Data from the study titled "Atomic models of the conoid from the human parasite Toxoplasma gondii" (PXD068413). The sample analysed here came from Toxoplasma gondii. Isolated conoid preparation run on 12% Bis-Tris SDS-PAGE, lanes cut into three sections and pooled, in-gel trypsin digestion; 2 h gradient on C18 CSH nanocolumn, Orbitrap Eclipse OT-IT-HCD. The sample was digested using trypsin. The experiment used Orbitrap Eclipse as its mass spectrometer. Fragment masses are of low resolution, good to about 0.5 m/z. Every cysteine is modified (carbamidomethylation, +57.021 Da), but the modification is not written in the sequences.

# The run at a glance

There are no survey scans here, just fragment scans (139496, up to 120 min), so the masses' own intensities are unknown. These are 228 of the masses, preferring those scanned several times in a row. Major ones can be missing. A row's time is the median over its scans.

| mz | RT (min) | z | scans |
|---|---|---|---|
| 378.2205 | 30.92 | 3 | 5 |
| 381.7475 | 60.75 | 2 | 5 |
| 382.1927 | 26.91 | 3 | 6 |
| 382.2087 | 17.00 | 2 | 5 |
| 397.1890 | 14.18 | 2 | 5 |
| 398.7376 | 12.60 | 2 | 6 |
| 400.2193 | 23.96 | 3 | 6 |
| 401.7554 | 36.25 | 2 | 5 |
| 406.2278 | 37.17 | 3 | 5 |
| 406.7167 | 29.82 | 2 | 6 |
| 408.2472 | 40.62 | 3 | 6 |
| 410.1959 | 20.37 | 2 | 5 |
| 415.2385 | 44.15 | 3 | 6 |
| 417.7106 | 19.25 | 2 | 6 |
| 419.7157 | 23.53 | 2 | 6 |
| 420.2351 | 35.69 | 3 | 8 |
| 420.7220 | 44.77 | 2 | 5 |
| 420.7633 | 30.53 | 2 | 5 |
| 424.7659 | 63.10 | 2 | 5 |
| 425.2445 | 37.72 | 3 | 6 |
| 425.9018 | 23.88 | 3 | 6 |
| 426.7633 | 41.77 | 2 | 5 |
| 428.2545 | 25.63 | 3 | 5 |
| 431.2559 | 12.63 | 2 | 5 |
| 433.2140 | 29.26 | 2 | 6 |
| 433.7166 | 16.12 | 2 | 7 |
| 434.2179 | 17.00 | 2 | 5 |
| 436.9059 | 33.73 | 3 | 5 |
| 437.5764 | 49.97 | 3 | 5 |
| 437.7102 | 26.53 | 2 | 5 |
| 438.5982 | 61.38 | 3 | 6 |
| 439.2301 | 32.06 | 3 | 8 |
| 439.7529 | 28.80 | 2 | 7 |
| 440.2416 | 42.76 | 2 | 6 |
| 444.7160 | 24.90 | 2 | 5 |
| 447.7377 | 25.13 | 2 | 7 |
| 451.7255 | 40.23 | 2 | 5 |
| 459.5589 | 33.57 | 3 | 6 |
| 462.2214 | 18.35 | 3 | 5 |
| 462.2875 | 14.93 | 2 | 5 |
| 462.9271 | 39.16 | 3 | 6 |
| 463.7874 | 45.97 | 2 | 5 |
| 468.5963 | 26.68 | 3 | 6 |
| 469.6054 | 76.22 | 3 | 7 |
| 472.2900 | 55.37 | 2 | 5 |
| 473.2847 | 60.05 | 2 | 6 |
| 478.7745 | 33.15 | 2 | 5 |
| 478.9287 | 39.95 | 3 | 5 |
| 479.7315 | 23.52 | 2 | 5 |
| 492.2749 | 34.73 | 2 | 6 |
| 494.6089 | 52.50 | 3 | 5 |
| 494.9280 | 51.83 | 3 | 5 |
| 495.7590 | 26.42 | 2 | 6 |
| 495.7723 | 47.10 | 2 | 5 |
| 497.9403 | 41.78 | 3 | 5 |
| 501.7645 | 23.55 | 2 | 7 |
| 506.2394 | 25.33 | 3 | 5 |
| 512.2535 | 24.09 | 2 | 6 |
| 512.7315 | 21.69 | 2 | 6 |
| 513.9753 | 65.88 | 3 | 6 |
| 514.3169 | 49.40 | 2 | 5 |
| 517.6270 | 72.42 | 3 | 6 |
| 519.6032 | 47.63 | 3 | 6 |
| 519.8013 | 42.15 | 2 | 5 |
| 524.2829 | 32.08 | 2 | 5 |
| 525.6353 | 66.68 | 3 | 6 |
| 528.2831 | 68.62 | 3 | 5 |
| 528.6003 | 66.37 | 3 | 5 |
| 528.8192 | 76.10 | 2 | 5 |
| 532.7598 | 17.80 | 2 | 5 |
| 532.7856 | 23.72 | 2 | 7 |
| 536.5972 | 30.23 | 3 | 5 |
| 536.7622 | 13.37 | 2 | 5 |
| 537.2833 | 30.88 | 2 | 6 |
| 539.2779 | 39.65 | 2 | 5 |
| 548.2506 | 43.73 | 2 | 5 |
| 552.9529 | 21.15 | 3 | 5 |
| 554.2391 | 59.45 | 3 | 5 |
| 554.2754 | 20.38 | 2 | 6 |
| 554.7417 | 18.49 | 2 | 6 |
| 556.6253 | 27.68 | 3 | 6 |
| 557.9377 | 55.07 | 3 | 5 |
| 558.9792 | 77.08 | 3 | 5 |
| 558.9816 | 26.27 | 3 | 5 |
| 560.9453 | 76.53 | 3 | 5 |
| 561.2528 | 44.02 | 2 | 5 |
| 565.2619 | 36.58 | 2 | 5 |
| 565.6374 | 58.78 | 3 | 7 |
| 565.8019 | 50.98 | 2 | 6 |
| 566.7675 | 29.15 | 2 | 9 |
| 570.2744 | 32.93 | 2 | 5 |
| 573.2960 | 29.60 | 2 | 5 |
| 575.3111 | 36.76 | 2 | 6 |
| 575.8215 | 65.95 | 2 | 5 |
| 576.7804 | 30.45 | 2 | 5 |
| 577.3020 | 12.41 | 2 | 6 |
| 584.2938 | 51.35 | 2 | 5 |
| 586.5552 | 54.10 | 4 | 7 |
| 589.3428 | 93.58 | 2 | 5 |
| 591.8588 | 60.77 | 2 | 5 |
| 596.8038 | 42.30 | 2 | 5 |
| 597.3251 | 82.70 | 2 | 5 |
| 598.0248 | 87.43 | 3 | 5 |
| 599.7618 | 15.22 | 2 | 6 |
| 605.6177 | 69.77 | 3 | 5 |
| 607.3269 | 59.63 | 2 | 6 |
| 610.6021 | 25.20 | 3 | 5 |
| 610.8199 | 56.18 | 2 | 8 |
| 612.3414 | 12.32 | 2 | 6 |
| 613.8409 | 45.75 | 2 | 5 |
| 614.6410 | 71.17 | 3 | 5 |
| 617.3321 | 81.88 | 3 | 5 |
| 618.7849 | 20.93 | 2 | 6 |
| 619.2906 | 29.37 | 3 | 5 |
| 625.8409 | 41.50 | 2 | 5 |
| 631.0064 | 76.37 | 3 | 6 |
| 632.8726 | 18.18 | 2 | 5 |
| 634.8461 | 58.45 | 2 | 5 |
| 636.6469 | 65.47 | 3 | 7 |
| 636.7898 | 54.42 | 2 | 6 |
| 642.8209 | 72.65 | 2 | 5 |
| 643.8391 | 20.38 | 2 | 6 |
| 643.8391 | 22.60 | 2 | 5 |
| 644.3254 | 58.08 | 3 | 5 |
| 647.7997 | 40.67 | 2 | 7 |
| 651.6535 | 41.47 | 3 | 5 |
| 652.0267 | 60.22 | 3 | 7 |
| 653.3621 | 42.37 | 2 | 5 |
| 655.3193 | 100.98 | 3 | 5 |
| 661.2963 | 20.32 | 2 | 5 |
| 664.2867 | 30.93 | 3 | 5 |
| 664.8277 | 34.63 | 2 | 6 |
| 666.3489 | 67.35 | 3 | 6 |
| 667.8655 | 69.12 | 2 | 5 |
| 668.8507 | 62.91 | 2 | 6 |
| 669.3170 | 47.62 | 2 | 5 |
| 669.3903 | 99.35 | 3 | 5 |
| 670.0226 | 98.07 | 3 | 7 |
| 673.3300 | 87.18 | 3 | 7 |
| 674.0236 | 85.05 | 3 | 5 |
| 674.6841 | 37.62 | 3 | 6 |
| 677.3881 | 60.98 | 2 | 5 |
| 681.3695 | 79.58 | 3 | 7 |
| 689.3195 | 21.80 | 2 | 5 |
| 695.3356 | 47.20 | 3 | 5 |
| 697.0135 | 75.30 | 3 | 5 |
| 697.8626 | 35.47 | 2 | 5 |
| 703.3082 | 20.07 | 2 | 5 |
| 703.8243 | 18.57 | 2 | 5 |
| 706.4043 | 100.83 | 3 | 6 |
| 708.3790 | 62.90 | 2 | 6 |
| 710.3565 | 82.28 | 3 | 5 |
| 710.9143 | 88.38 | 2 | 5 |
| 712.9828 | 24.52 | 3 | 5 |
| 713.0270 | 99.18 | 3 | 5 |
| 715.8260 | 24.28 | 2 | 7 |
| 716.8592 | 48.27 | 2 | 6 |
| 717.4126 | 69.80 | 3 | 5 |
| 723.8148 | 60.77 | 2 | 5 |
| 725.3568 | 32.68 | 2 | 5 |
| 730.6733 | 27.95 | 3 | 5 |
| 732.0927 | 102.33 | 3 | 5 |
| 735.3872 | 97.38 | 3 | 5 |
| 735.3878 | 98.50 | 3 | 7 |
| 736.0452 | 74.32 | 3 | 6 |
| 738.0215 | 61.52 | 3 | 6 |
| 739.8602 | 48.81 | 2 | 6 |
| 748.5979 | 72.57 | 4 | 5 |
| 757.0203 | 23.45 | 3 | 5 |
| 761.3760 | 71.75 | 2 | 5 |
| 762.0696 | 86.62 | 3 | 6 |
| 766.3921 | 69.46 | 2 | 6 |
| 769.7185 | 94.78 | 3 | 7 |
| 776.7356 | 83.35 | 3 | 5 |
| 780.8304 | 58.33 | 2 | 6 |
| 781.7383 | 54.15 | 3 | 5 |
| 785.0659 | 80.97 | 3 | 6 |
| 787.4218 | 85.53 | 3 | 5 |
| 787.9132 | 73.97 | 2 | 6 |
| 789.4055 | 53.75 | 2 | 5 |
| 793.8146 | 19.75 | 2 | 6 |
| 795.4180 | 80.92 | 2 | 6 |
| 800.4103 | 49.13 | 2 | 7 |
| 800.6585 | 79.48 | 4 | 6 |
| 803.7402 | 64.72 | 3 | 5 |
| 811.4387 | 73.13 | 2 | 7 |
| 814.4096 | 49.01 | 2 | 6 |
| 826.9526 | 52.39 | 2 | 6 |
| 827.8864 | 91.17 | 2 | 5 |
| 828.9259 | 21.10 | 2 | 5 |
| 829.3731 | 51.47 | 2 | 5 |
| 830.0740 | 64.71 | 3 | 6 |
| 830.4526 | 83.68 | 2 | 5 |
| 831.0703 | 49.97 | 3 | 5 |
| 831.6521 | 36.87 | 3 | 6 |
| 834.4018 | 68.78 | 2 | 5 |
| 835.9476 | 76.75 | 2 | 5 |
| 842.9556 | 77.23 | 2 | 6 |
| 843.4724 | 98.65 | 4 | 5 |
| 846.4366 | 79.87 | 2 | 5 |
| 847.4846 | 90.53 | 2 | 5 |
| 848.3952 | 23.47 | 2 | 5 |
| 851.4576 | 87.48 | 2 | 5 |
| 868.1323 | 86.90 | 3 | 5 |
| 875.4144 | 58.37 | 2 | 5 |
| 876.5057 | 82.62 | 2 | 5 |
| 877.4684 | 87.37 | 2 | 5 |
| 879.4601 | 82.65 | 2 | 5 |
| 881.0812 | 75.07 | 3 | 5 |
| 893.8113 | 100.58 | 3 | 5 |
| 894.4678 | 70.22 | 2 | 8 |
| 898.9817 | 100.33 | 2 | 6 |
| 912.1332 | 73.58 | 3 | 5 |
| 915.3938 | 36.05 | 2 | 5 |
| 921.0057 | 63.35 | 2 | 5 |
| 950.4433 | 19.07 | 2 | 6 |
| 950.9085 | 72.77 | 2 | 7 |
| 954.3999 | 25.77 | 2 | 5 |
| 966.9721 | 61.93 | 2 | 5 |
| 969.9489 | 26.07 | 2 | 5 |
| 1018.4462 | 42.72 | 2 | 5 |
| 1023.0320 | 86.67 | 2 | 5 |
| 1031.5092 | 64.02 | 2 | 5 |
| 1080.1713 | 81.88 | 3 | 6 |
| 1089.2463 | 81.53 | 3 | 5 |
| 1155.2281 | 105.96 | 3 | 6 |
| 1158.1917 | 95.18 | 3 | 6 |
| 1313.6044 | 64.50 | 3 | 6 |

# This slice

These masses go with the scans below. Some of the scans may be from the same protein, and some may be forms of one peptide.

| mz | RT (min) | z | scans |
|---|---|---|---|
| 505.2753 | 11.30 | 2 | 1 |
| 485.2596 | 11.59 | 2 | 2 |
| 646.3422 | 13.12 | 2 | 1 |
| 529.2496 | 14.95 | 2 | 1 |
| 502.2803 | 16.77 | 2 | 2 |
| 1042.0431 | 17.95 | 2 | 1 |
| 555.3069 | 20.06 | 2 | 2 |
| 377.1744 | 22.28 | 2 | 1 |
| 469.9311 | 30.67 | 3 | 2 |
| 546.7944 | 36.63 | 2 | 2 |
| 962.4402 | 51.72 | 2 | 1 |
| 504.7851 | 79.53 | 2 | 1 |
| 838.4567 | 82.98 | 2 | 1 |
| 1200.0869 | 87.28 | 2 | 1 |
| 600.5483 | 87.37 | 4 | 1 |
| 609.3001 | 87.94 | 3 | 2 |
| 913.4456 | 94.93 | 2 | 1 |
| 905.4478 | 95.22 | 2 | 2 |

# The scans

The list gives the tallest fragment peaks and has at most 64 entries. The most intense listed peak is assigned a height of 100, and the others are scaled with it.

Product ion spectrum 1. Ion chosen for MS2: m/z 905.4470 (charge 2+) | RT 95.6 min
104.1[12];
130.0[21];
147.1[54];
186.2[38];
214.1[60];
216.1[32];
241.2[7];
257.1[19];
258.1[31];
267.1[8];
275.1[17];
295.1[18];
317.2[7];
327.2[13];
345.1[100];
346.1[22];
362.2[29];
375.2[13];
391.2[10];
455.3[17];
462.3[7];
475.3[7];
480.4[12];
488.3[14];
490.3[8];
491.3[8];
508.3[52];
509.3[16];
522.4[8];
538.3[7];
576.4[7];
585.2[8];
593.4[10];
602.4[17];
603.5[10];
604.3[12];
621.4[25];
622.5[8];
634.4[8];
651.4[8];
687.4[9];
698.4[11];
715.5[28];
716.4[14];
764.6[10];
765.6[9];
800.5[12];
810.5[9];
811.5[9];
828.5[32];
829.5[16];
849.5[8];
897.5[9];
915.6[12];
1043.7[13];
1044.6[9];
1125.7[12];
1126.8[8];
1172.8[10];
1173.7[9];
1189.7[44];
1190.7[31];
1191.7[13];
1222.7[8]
Ions assigned: 147.1 = y1 +Q, 275.1 = y2 +Q, 362.2 = y3 +S, 475.3 = y4 +L, 849.5 = y7 +NM[Oxidation]L, 1189.7 = y11, 214.1 = b2 +NV, 345.1 = b3 +M, 508.3 = b4 +Y, 621.4 = b5 +L, 1222.7 = b11, 130.0 = y1-NH3, 257.1 = y2-H2O, 258.1 = y2-NH3, 327.2 = b3-H2O, 490.3 = b4-H2O, 491.3 = b4-NH3, 604.3 = b5-NH3, 186.2 = a2, 317.2 = a3, 593.4 = a5, 104.1 = immonium M, 509.3 = b4 M+1, 622.5 = b5 M+1, 1190.7 = y11 M+1
Proposed sequence: NVMYLPSGVNM[Oxidation]LLSQQ (high, 99%)
Source protein: Prohibitin (TGME49_243950, A0A125YRG3)

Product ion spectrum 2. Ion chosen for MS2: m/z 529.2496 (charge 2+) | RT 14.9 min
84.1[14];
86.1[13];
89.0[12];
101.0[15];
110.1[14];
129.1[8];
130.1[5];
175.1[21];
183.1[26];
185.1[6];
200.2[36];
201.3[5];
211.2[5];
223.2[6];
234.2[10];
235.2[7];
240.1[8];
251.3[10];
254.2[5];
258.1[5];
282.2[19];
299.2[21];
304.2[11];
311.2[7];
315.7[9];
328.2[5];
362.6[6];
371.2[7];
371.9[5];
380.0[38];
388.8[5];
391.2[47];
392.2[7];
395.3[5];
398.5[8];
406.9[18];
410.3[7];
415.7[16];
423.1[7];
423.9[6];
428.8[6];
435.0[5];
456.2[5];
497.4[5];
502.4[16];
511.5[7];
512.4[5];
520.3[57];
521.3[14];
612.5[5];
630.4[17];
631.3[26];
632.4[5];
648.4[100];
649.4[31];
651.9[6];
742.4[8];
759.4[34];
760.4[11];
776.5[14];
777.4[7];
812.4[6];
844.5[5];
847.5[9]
Ions assigned: 175.1 = y1 +R, 304.2 = y2 +E, 391.2 = y3 +S, 648.4 = y5 +QE, 776.5 = y6 +Q, 388.8 = y6++, 847.5 = y7 +A, 211.2 = b2 +[Gln->pyro-Glu]-QV, 282.2 = b3 +A, 410.3 = b4 +Q, 630.4 = y5-H2O, 631.3 = y5-NH3, 315.7 = y5-H2O++, 759.4 = y6-NH3, 380.0 = y6-H2O++, 84.1 = a1, 183.1 = a2, 254.2 = a3, 632.4 = y5-NH3 M+1, 649.4 = y5 M+1, 760.4 = y6-NH3 M+1, 777.4 = y6 M+1
Proposed sequence: [Gln->pyro-Glu]-QVAQQESER (high, 99%)
Source protein: Prohibitin (TGME49_243950, A0A125YRG3)

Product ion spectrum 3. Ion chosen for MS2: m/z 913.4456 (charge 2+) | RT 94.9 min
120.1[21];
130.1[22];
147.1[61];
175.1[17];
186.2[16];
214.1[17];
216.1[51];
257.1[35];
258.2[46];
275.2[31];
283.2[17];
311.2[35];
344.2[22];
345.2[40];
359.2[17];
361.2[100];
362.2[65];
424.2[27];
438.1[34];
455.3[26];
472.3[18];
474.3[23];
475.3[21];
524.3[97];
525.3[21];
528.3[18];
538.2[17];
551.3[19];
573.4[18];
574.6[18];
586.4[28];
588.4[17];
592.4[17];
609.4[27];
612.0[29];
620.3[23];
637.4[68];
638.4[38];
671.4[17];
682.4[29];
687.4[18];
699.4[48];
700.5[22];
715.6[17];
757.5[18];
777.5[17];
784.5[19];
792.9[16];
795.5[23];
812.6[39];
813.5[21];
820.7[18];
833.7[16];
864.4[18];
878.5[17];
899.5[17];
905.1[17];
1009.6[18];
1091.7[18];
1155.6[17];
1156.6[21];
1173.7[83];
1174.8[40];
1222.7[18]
Compared with scan 1, the neutral mass is about 16.00 Da heavier. Shared peaks include scan 1's b2, y1, y2 and y4. Shifted by that mass: that scan's b3 to 361.2, b4 to 524.3, b5 to 637.4.
Ions assigned: 147.1 = y1 +Q, 275.2 = y2 +Q, 475.3 = y4 +LS, 588.4 = y5 +L, 214.1 = b2 +NV, 361.2 = b3 +M[Oxidation], 524.3 = b4 +Y, 637.4 = b5 +L, 878.5 = b8 +PSG, 1091.7 = b10 +VN, 130.1 = y1-NH3, 257.1 = y2-H2O, 258.2 = y2-NH3, 345.2 = y3-NH3, 620.3 = b5-NH3, 186.2 = a2, 609.4 = a5, 344.2 = b3-NH3 or y3-H2O, 525.3 = b4 M+1, 638.4 = b5 M+1
Proposed sequence: NVM[Oxidation]YLPSGVNM[Oxidation]LLSQQ (high, 99%)
Source protein: Prohibitin (TGME49_243950, A0A125YRG3)

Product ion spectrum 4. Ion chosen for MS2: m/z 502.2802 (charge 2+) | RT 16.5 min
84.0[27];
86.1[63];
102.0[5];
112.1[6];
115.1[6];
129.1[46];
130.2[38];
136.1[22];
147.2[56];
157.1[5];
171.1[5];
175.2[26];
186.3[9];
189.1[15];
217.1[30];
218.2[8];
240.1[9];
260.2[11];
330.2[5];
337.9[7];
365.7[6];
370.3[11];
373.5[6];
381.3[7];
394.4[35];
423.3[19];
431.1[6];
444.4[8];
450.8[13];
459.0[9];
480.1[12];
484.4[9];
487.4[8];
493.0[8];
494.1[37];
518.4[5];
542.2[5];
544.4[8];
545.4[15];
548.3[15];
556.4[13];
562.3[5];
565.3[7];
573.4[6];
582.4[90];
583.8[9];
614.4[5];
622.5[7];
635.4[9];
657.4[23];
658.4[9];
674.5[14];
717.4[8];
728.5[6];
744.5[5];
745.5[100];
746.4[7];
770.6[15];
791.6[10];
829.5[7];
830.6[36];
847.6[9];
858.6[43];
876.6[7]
Ions assigned: nothing assigned
Proposed sequence: no reliable match

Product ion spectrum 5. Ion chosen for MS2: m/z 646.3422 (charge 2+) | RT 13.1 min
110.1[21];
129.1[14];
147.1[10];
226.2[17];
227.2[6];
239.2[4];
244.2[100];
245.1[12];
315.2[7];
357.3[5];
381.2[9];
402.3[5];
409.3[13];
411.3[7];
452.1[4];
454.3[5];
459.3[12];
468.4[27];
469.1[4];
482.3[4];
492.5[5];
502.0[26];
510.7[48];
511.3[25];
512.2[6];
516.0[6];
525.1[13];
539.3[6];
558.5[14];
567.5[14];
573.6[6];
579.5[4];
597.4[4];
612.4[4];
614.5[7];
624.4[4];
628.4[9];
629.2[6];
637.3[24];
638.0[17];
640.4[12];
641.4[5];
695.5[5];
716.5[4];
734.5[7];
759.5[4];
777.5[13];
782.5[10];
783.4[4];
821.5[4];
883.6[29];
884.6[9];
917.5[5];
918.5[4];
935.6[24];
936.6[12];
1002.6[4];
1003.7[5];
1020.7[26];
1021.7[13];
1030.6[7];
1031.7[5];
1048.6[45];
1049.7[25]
Ions assigned: 147.1 = y1 +K, 357.3 = y3 +IP, 558.5 = y5 +SN, 695.5 = y6 +H, 782.5 = y7 +S, 883.6 = y8 +T, 1020.7 = y9 +H, 510.7 = y9++, 567.5 = y10++ +I, 409.3 = b4, 597.4 = b6 +TS, 734.5 = b7 +H, 821.5 = b8 +S, 935.6 = b9 +N, 468.4 = b9++, 1048.6 = b10 +I, 525.1 = b10++, 129.1 = y1-H2O, 226.2 = y2-H2O, 454.3 = y4-NH3, 1002.6 = y9-H2O, 1003.7 = y9-NH3, 502.0 = y9-H2O++, 492.5 = b5-H2O, 579.5 = b6-H2O, 716.5 = b7-H2O, 917.5 = b9-H2O, 1030.6 = b10-H2O, 244.2 = y2 or a3, 637.3 = precursor-H2O++, 110.1 = immonium H, 783.4 = y7 M+1, 884.6 = y8 M+1, 936.6 = b9 M+1, 1021.7 = y9 M+1, 1049.7 = b10 M+1
Proposed sequence: SAIHTSHSNIPK (high, 99%)
Source protein: peptidylprolyl isomerase (TGME49_228360, S8GFX3)

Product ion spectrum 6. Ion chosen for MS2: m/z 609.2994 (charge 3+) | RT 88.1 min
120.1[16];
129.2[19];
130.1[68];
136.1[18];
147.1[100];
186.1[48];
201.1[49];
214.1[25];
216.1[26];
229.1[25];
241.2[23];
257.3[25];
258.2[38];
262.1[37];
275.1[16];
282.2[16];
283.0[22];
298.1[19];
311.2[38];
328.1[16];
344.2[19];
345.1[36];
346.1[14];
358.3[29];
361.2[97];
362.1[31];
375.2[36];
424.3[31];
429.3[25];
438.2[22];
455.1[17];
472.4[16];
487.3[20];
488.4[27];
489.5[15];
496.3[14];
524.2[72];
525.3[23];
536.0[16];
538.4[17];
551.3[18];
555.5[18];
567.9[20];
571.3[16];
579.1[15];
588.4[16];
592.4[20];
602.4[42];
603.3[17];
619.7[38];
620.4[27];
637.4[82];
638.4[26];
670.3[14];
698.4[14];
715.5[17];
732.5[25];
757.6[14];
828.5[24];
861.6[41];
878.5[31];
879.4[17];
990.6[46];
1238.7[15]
Same neutral mass as scan 3, at another charge, but 7 min earlier. Recurring here: scan 3's b2, b3, b4, b5, b8, y1, y2 and y5.
Ions assigned: 147.1 = y1 +Q, 275.1 = y2 +Q, 588.4 = y5 +LLS, 214.1 = b2 +NV, 361.2 = b3 +M[Oxidation], 524.2 = b4 +Y, 637.4 = b5 +L, 878.5 = b8 +PSG, 619.7 = b11++ +VNM[Oxidation], 258.2 = y2-NH3, 345.1 = y3-NH3, 571.3 = y5-NH3, 186.1 = a2, 344.2 = b3-NH3 or y3-H2O, 136.1 = immonium Y, 525.3 = b4 M+1, 638.4 = b5 M+1, 879.4 = b8 M+1
Proposed sequence: NVM[Oxidation]YLPSGVNM[Oxidation]LLSQQ (high, 99%)
Source protein: Prohibitin (TGME49_243950, A0A125YRG3)

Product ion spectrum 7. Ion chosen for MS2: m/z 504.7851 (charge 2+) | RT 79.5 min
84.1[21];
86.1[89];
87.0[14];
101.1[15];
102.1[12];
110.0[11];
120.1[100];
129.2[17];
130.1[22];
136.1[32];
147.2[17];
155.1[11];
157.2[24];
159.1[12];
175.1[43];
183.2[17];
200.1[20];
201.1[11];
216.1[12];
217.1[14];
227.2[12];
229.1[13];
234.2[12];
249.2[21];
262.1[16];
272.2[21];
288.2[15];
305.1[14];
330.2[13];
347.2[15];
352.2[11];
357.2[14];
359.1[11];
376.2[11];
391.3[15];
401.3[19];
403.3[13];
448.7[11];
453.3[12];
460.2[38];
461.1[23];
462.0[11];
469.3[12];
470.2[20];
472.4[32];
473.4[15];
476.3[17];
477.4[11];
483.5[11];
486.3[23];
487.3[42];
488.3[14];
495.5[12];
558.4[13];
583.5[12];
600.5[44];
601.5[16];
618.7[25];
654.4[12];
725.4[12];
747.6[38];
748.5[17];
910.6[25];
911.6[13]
Ions assigned: 175.1 = y1 +R, 288.2 = y2 +L, 401.3 = y3 +L, 472.4 = y4 +A, 600.5 = y5 +Q, 747.6 = y6 +F, 476.3 = y8++ +GF, 262.1 = b3 +GGF, 157.2 = y1-H2O, 391.3 = b4-H2O, 234.2 = a3, 86.1 = immonium L/I, 120.1 = immonium F, 601.5 = y5 M+1, 748.5 = y6 M+1
Proposed sequence: GGFFQALLR (high, 99%)
Source protein: Phospholipase, patatin family protein (TGME49_254420, S8GT11)

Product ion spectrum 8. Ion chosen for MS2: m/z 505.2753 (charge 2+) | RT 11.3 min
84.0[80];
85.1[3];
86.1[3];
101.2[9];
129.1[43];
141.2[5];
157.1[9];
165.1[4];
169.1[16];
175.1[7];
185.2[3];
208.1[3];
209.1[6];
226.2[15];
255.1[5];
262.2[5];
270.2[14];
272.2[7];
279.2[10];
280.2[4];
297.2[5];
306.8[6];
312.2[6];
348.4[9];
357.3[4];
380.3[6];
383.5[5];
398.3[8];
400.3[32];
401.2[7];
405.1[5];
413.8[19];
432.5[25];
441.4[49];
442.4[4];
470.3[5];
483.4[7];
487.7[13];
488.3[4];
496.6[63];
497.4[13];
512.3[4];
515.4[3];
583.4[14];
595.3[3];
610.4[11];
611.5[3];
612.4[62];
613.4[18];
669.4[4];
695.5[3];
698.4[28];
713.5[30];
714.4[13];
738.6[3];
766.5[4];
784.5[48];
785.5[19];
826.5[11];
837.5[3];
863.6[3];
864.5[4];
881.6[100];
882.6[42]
Ions assigned: 175.1 = y1 +R, 272.2 = y2 +P, 400.3 = y3 +Q, 515.4 = y4 +D, 612.4 = y5 +P, 306.8 = y5++, 713.5 = y6 +T, 357.3 = y6++, 784.5 = y7 +A, 881.6 = y8 +P, 441.4 = y8++, 226.2 = b2 +KP, 297.2 = b3 +A, 398.3 = b4 +T, 610.4 = b6 +PD, 157.1 = y1-H2O, 255.1 = y2-NH3, 595.3 = y5-NH3, 348.4 = y6-H2O++, 766.5 = y7-H2O, 863.6 = y8-H2O, 864.5 = y8-NH3, 432.5 = y8-H2O++, 279.2 = b3-H2O, 380.3 = b4-H2O, 101.2 = a1, 496.6 = precursor-H2O++, 401.2 = y3 M+1, 611.5 = b6 M+1, 613.4 = y5 M+1, 714.4 = y6 M+1, 785.5 = y7 M+1, 882.6 = y8 M+1
Proposed sequence: KPATPDQPR (high, 99%)
Source protein: peptidylprolyl isomerase (TGME49_228360, S8GFX3)

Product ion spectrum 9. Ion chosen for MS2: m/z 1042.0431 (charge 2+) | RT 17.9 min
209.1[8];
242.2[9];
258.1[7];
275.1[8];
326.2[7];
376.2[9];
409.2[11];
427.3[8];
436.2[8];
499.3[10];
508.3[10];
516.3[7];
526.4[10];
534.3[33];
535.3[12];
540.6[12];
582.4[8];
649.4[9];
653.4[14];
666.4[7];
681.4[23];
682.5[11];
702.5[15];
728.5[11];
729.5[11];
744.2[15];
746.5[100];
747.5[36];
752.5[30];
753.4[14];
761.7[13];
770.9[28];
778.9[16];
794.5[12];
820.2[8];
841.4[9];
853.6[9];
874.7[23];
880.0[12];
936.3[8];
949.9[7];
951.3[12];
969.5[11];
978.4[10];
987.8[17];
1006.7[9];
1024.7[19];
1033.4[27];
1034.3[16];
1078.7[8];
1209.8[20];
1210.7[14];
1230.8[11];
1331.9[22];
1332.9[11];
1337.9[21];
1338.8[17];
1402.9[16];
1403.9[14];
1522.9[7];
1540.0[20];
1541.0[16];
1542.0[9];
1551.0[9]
Ions assigned: 275.1 = y2 +QK, 376.2 = y3 +T, 534.3 = y5 +GT, 649.4 = y6 +D, 746.5 = y7 +P, 874.7 = y8 +K, 987.8 = y9 +L, 1230.8 = y12 +GSV, 1331.9 = y13 +T, 666.4 = y13++, 1402.9 = y14 +A, 1540.0 = y15 +H, 820.2 = y16++ +V, 949.9 = y19++ +SAT, 681.4 = b7, 752.5 = b8 +A, 853.6 = b9 +T, 1209.8 = b13, 1337.9 = b14 +K, 258.1 = y2-NH3, 728.5 = y7-H2O, 729.5 = y7-NH3, 1522.9 = y15-NH3, 761.7 = y15-H2O++, 326.2 = b4-H2O, 427.3 = b5-H2O, 526.4 = b6-H2O, 1078.7 = b12-H2O, 653.4 = a7, 1033.4 = precursor-H2O++, 535.3 = y5 M+1, 682.5 = b7 M+1, 747.5 = y7 M+1, 753.4 = b8 M+1, 1210.7 = b13 M+1, 1332.9 = y13 M+1, 1338.8 = b14 M+1, 1403.9 = y14 M+1, 1541.0 = y15 M+1
Proposed sequence: GQSATVHATGSVLKPDGTTQK (high, 99%)
Source protein: peptidylprolyl isomerase (TGME49_228360, S8GFX3)

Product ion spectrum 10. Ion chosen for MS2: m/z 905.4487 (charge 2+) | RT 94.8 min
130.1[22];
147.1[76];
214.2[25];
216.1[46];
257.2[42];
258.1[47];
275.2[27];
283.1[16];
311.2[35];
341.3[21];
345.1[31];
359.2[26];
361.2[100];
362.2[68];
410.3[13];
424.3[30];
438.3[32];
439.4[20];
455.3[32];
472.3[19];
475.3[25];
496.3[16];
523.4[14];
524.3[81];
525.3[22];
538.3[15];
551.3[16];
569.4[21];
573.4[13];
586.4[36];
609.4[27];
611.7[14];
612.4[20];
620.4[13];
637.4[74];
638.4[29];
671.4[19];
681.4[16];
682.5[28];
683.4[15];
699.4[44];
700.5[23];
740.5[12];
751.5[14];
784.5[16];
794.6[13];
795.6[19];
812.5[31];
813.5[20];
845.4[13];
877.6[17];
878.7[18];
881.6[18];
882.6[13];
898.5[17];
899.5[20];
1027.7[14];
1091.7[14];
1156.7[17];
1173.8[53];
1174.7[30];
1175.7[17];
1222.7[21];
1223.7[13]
Same precursor as scan 1. A modification may sit on another residue here, which would move the fragments between the two sites. Recurring here: that scan's b2, b11, y1, y2, y3 and y4.
Ions assigned: 147.1 = y1 +Q, 275.2 = y2 +Q, 362.2 = y3 +S, 475.3 = y4 +L, 1173.8 = y11, 214.2 = b2 +NV, 361.2 = b3 +M[Oxidation], 524.3 = b4 +Y, 637.4 = b5 +L, 1091.7 = b10, 1222.7 = b11 +M, 130.1 = y1-NH3, 257.2 = y2-H2O, 258.1 = y2-NH3, 1156.7 = y11-NH3, 496.3 = a4, 609.4 = a5, 525.3 = b4 M+1, 638.4 = b5 M+1, 1174.7 = y11 M+1, 1223.7 = b11 M+1
Proposed sequence: NVM[Oxidation]YLPSGVNMLLSQQ (high, 99%)
Source protein: Prohibitin (TGME49_243950, A0A125YRG3)

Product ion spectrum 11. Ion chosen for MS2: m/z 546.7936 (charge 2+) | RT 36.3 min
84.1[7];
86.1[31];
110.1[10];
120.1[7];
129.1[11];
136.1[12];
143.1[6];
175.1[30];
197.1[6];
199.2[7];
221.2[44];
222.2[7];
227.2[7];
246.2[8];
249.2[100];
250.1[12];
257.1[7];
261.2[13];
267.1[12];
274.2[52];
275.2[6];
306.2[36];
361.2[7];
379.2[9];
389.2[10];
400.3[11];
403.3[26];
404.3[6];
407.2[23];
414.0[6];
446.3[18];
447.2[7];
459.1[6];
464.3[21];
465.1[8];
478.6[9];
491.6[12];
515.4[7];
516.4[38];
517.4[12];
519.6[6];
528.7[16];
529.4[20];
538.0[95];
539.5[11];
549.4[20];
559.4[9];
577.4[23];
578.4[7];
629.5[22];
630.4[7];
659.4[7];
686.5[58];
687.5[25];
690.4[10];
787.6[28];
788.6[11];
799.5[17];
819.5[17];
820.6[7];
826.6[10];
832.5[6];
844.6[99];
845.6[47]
Ions assigned: 175.1 = y1 +R, 274.2 = y2 +V, 403.3 = y3 +E, 516.4 = y4 +I, 629.5 = y5 +L, 686.5 = y6 +G, 787.6 = y7 +T, 844.6 = y8 +G, 491.6 = y9++ +H, 249.2 = b2 +[Gln->pyro-Glu]-QH, 306.2 = b3 +G, 407.2 = b4 +T, 464.3 = b5 +G, 577.4 = b6 +L, 690.4 = b7 +I, 819.5 = b8 +E, 826.6 = y8-H2O, 389.2 = b4-H2O, 446.3 = b5-H2O, 559.4 = b6-H2O, 84.1 = a1, 221.2 = a2, 379.2 = a4, 549.4 = a6, 538.0 = precursor-H2O++, 86.1 = immonium L/I, 110.1 = immonium H, 404.3 = y3 M+1, 465.1 = b5 M+1, 517.4 = y4 M+1, 578.4 = b6 M+1, 630.4 = y5 M+1, 687.5 = y6 M+1, 788.6 = y7 M+1, 820.6 = b8 M+1, 845.6 = y8 M+1
Proposed sequence: [Gln->pyro-Glu]-QHGTGLIEVR (high, 99%)
Source protein: Prohibitin (TGME49_243950, A0A125YRG3)

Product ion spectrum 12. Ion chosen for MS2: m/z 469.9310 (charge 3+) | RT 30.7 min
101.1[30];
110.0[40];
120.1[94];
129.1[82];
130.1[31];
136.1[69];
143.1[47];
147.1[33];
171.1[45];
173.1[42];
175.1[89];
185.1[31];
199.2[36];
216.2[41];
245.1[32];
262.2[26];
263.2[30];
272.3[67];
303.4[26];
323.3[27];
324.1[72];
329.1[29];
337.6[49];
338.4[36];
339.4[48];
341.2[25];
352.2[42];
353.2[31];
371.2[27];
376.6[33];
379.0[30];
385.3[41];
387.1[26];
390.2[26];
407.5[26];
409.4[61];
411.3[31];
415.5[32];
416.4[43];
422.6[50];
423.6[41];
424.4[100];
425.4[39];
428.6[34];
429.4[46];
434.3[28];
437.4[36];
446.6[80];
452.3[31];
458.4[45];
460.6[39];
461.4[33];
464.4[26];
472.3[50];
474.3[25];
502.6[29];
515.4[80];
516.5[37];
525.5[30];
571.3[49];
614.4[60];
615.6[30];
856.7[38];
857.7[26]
Ions assigned: nothing assigned
Proposed sequence: unidentified

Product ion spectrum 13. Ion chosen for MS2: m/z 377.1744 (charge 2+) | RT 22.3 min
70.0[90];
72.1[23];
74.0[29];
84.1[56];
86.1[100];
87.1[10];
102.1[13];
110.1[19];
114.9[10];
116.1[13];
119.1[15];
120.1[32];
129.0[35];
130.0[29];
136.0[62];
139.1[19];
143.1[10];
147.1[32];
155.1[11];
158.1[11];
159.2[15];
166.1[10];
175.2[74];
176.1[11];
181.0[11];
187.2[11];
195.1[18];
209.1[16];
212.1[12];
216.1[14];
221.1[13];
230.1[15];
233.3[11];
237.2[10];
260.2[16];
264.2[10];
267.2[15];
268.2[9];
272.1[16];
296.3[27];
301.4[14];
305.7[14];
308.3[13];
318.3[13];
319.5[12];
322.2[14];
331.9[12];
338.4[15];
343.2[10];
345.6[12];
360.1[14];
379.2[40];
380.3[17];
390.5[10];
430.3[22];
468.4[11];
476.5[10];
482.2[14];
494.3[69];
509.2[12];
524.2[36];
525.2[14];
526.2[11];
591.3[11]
Ions assigned: nothing assigned
Proposed sequence: none found

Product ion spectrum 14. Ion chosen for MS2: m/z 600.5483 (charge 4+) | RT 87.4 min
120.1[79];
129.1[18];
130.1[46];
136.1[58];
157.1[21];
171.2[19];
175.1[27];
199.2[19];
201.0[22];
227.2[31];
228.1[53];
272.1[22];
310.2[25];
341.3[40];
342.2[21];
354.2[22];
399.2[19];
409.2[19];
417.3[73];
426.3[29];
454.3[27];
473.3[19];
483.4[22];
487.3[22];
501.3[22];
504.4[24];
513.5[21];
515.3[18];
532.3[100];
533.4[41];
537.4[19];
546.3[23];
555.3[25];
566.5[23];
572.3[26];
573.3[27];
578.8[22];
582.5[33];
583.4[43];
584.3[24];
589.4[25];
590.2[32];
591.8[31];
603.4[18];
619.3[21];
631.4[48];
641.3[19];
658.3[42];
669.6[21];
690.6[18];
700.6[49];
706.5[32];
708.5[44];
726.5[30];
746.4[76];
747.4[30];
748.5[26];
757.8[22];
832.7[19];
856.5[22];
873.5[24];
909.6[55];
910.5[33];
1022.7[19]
Ions assigned: 175.1 = y1 +R, 417.3 = y4 +GGQ, 532.3 = y5 +D, 631.4 = y6 +V, 746.4 = y7 +D, 909.6 = y8 +Y, 1022.7 = y9 +L, 591.8 = y10++ +C, 129.1 = b2 +AG, 228.1 = b3 +V, 341.3 = b4 +L, 454.3 = b5 +L, 726.5 = b9, 873.5 = b10 +F, 515.3 = y5-NH3, 708.5 = b9-H2O, 513.5 = b12-H2O++, 483.4 = a6, 120.1 = immonium F, 136.1 = immonium Y, 533.4 = y5 M+1, 747.4 = y7 M+1, 910.5 = y8 M+1
Proposed sequence: AGVLLGSAGFVASSCLYDVDGGQR (high, 99%)
Source protein: Prohibitin (TGME49_243950, A0A125YRG3)

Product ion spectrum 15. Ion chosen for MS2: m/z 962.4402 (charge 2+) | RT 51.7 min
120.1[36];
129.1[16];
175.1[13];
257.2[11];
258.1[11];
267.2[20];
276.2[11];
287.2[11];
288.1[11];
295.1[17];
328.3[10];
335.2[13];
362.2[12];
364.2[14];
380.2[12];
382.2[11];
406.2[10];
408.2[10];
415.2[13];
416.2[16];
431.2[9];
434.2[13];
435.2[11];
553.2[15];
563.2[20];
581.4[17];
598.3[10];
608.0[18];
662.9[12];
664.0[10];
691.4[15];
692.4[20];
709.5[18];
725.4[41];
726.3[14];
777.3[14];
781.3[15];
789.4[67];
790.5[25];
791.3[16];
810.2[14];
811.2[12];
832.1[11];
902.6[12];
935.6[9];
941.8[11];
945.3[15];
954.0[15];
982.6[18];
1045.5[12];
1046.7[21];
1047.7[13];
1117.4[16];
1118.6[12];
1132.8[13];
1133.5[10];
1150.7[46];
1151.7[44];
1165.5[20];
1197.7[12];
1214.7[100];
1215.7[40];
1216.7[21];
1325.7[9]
Ions assigned: nothing assigned
Proposed sequence: not identified

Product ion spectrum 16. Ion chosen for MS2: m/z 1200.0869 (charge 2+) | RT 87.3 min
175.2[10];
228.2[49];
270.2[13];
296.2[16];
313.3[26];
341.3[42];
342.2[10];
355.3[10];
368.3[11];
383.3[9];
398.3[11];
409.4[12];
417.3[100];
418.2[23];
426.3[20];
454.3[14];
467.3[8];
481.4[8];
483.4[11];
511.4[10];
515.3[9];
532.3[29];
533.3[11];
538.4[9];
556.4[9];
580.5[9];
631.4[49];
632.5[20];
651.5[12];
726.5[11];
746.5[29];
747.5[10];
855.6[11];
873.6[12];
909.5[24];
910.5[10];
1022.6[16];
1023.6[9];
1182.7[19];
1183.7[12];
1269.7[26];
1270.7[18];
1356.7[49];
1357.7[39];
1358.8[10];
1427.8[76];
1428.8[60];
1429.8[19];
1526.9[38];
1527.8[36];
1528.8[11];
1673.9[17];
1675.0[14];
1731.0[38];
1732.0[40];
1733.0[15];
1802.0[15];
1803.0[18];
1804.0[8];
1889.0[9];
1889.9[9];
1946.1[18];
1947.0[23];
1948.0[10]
The same neutral mass as scan 14, in a different charge state and at about the same time. Recurring here: that scan's b10, y1, y4, y5, y6, y7, y8 and y9.
Ions assigned: 175.2 = y1 +R, 417.3 = y4 +GGQ, 532.3 = y5 +D, 631.4 = y6 +V, 746.5 = y7 +D, 909.5 = y8 +Y, 1022.6 = y9 +L, 1182.7 = y10 +C, 1269.7 = y11 +S, 1356.7 = y12 +S, 1427.8 = y13 +A, 1526.9 = y14 +V, 1673.9 = y15 +F, 1731.0 = y16 +G, 1802.0 = y17 +A, 1889.0 = y18 +S, 1946.1 = y19 +G, 228.2 = b3 +AGV, 341.3 = b4 +L, 454.3 = b5 +L, 511.4 = b6 +G, 726.5 = b9 +SAG, 873.6 = b10 +F, 515.3 = y5-NH3, 580.5 = b7-H2O, 651.5 = b8-H2O, 855.6 = b10-H2O, 313.3 = a4, 426.3 = a5, 483.4 = a6, 418.2 = y4 M+1, 533.3 = y5 M+1, 632.5 = y6 M+1, 747.5 = y7 M+1, 910.5 = y8 M+1, 1023.6 = y9 M+1, 1183.7 = y10 M+1, 1270.7 = y11 M+1, 1357.7 = y12 M+1, 1428.8 = y13 M+1, 1527.8 = y14 M+1, 1675.0 = y15 M+1, 1732.0 = y16 M+1, 1803.0 = y17 M+1, 1889.9 = y18 M+1, 1947.0 = y19 M+1
Proposed sequence: AGVLLGSAGFVASSCLYDVDGGQR (high, 99%)
Source protein: Prohibitin (TGME49_243950, A0A125YRG3)

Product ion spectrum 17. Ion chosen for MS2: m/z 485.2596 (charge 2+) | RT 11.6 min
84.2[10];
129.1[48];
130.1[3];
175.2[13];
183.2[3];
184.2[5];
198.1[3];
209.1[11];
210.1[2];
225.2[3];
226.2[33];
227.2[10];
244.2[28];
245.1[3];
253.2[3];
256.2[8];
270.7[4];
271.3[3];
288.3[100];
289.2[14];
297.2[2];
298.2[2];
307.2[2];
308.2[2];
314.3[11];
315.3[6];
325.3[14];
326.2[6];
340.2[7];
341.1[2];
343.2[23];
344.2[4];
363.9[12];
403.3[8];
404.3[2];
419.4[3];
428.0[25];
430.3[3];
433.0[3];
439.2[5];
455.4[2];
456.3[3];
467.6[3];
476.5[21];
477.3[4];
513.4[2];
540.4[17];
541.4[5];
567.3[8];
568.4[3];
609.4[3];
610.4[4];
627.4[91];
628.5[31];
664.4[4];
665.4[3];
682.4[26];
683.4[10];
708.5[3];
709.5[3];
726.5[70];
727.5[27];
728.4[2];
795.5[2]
Ions assigned: 175.2 = y1 +R, 288.3 = y2 +I, 403.3 = y3 +D, 540.4 = y4 +H, 627.4 = y5 +S, 314.3 = y5++, 726.5 = y6 +V, 363.9 = y6++, 428.0 = y7++ +K, 244.2 = b2 +DK, 343.2 = b3 +V, 430.3 = b4 +S, 567.3 = b5 +H, 682.4 = b6 +D, 795.5 = b7 +I, 271.3 = y2-NH3, 609.4 = y5-H2O, 610.4 = y5-NH3, 708.5 = y6-H2O, 226.2 = b2-H2O, 325.3 = b3-H2O, 664.4 = b6-H2O, 476.5 = precursor-H2O++, 404.3 = y3 M+1, 541.4 = y4 M+1, 568.4 = b5 M+1, 628.5 = y5 M+1, 683.4 = b6 M+1, 727.5 = y6 M+1
Proposed sequence: DKVSHDIR (high, 99%)
Source protein: Prohibitin (TGME49_243950, A0A125YRG3)

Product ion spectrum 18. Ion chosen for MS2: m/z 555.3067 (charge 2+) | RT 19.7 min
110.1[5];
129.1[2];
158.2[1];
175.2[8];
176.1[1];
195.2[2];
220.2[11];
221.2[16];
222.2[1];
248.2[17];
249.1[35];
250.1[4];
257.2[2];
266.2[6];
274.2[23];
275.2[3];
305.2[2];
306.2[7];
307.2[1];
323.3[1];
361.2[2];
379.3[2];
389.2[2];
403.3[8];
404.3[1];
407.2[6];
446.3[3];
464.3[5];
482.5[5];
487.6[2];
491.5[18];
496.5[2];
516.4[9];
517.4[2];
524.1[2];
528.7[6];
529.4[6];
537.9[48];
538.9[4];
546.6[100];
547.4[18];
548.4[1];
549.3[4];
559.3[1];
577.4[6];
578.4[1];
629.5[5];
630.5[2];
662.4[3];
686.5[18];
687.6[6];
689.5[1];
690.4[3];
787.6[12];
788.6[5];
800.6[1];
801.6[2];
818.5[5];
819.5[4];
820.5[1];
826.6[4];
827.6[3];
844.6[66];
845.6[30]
Compared with scan 11, this peptide measures about 17.03 Da heavier. Recurring here: scan 11's y2, y3, y4, y5, y6, y7, y8 and y9++. Shifted by that mass: scan 11's b2 to 266.2.
Ions assigned: 175.2 = y1 +R, 274.2 = y2 +V, 403.3 = y3 +E, 516.4 = y4 +I, 629.5 = y5 +L, 686.5 = y6 +G, 787.6 = y7 +T, 844.6 = y8 +G, 491.5 = y9++ +H, 266.2 = b2 +QH, 826.6 = y8-H2O, 248.2 = b2-H2O, 249.1 = b2-NH3, 306.2 = b3-NH3, 407.2 = b4-NH3, 464.3 = b5-NH3, 577.4 = b6-NH3, 690.4 = b7-NH3, 818.5 = b8-H2O, 546.6 = precursor-H2O++, 110.1 = immonium H, 404.3 = y3 M+1, 517.4 = y4 M+1, 578.4 = b6-NH3 M+1, 630.5 = y5 M+1, 687.6 = y6 M+1, 788.6 = y7 M+1, 845.6 = y8 M+1
Proposed sequence: QHGTGLIEVR (high, 99%)
Source protein: Prohibitin (TGME49_243950, A0A125YRG3)

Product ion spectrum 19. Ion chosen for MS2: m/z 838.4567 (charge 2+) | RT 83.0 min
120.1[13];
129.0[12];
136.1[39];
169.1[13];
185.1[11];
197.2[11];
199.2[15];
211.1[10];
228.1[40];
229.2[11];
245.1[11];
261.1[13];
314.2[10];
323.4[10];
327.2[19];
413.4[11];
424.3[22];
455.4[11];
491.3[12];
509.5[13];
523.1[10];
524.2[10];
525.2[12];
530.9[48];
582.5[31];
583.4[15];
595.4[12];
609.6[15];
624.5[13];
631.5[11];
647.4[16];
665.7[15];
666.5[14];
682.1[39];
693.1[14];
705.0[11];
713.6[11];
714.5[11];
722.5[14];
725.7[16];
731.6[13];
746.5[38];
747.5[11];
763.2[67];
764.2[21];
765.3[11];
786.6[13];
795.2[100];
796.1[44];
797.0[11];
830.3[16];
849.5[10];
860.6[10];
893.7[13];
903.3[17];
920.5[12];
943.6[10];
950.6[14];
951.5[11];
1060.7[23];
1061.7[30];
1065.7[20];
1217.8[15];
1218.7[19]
Ions assigned: 647.4 = y6, 746.5 = y7 +V, 893.7 = y8 +F, 950.6 = y9 +G, 1065.7 = y10 +D, 682.1 = y13++ +PSL, 725.7 = y14++ +S, 314.2 = b3 +LLS, 455.4 = y4-H2O, 199.2 = a2, 120.1 = immonium F, 747.5 = y7 M+1, 951.5 = y9 M+1
Proposed sequence: LLSPSLDGFVSSANLR (fairly high, 90%)
Source protein: Mrna cleavage factor family protein, putative (TGME49_221190, S8GTR1)

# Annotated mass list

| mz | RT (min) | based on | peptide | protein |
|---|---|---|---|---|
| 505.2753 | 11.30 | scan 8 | KPATPDQPR | peptidylprolyl isomerase (S8GFX3) |
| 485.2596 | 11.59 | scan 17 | DKVSHDIR | Prohibitin (A0A125YRG3) |
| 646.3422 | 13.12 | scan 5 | SAIHTSHSNIPK | peptidylprolyl isomerase (S8GFX3) |
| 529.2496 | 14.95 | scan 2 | [Gln->pyro-Glu]-QVAQQESER | Prohibitin (A0A125YRG3) |
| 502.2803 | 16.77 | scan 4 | unassigned | - |
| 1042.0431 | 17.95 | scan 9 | GQSATVHATGSVLKPDGTTQK | peptidylprolyl isomerase (S8GFX3) |
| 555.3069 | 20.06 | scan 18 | QHGTGLIEVR | Prohibitin (A0A125YRG3) |
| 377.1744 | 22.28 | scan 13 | unassigned | - |
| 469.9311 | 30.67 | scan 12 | unassigned | - |
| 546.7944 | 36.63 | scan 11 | [Gln->pyro-Glu]-QHGTGLIEVR | Prohibitin (A0A125YRG3) |
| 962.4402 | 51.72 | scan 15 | unassigned | - |
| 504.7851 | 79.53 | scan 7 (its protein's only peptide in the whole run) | GGFFQALLR | Phospholipase, patatin family protein (S8GT11) (rests on one peptide) |
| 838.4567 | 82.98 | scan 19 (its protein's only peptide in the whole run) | LLSPSLDGFVSSANLR | Mrna cleavage factor family protein, putative (S8GTR1) (rests on one peptide) |
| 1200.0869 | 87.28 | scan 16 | AGVLLGSAGFVASSCLYDVDGGQR | Prohibitin (A0A125YRG3) |
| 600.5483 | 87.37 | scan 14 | AGVLLGSAGFVASSCLYDVDGGQR | Prohibitin (A0A125YRG3) |
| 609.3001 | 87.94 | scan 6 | NVM[Oxidation]YLPSGVNM[Oxidation]LLSQQ | Prohibitin (A0A125YRG3) |
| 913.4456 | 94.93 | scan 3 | NVM[Oxidation]YLPSGVNM[Oxidation]LLSQQ | Prohibitin (A0A125YRG3) |
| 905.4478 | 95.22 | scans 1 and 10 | NVM[Oxidation]YLPSGVNMLLSQQ | Prohibitin (A0A125YRG3) |

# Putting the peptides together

- Scans 1, 2, 3, 6, 10, 11, 14, 16, 17 and 18: 5 peptides of Prohibitin (TGME49_243950, A0A125YRG3). These scans cover residues 12-35, 144-151, 187-195, 230-239 and 256-271 of its 271 residues.
- Scans 5, 8 and 9: 3 peptides of peptidylprolyl isomerase (TGME49_228360, S8GFX3). These scans cover residues 199-207, 226-237 and 268-288 of its 362 residues.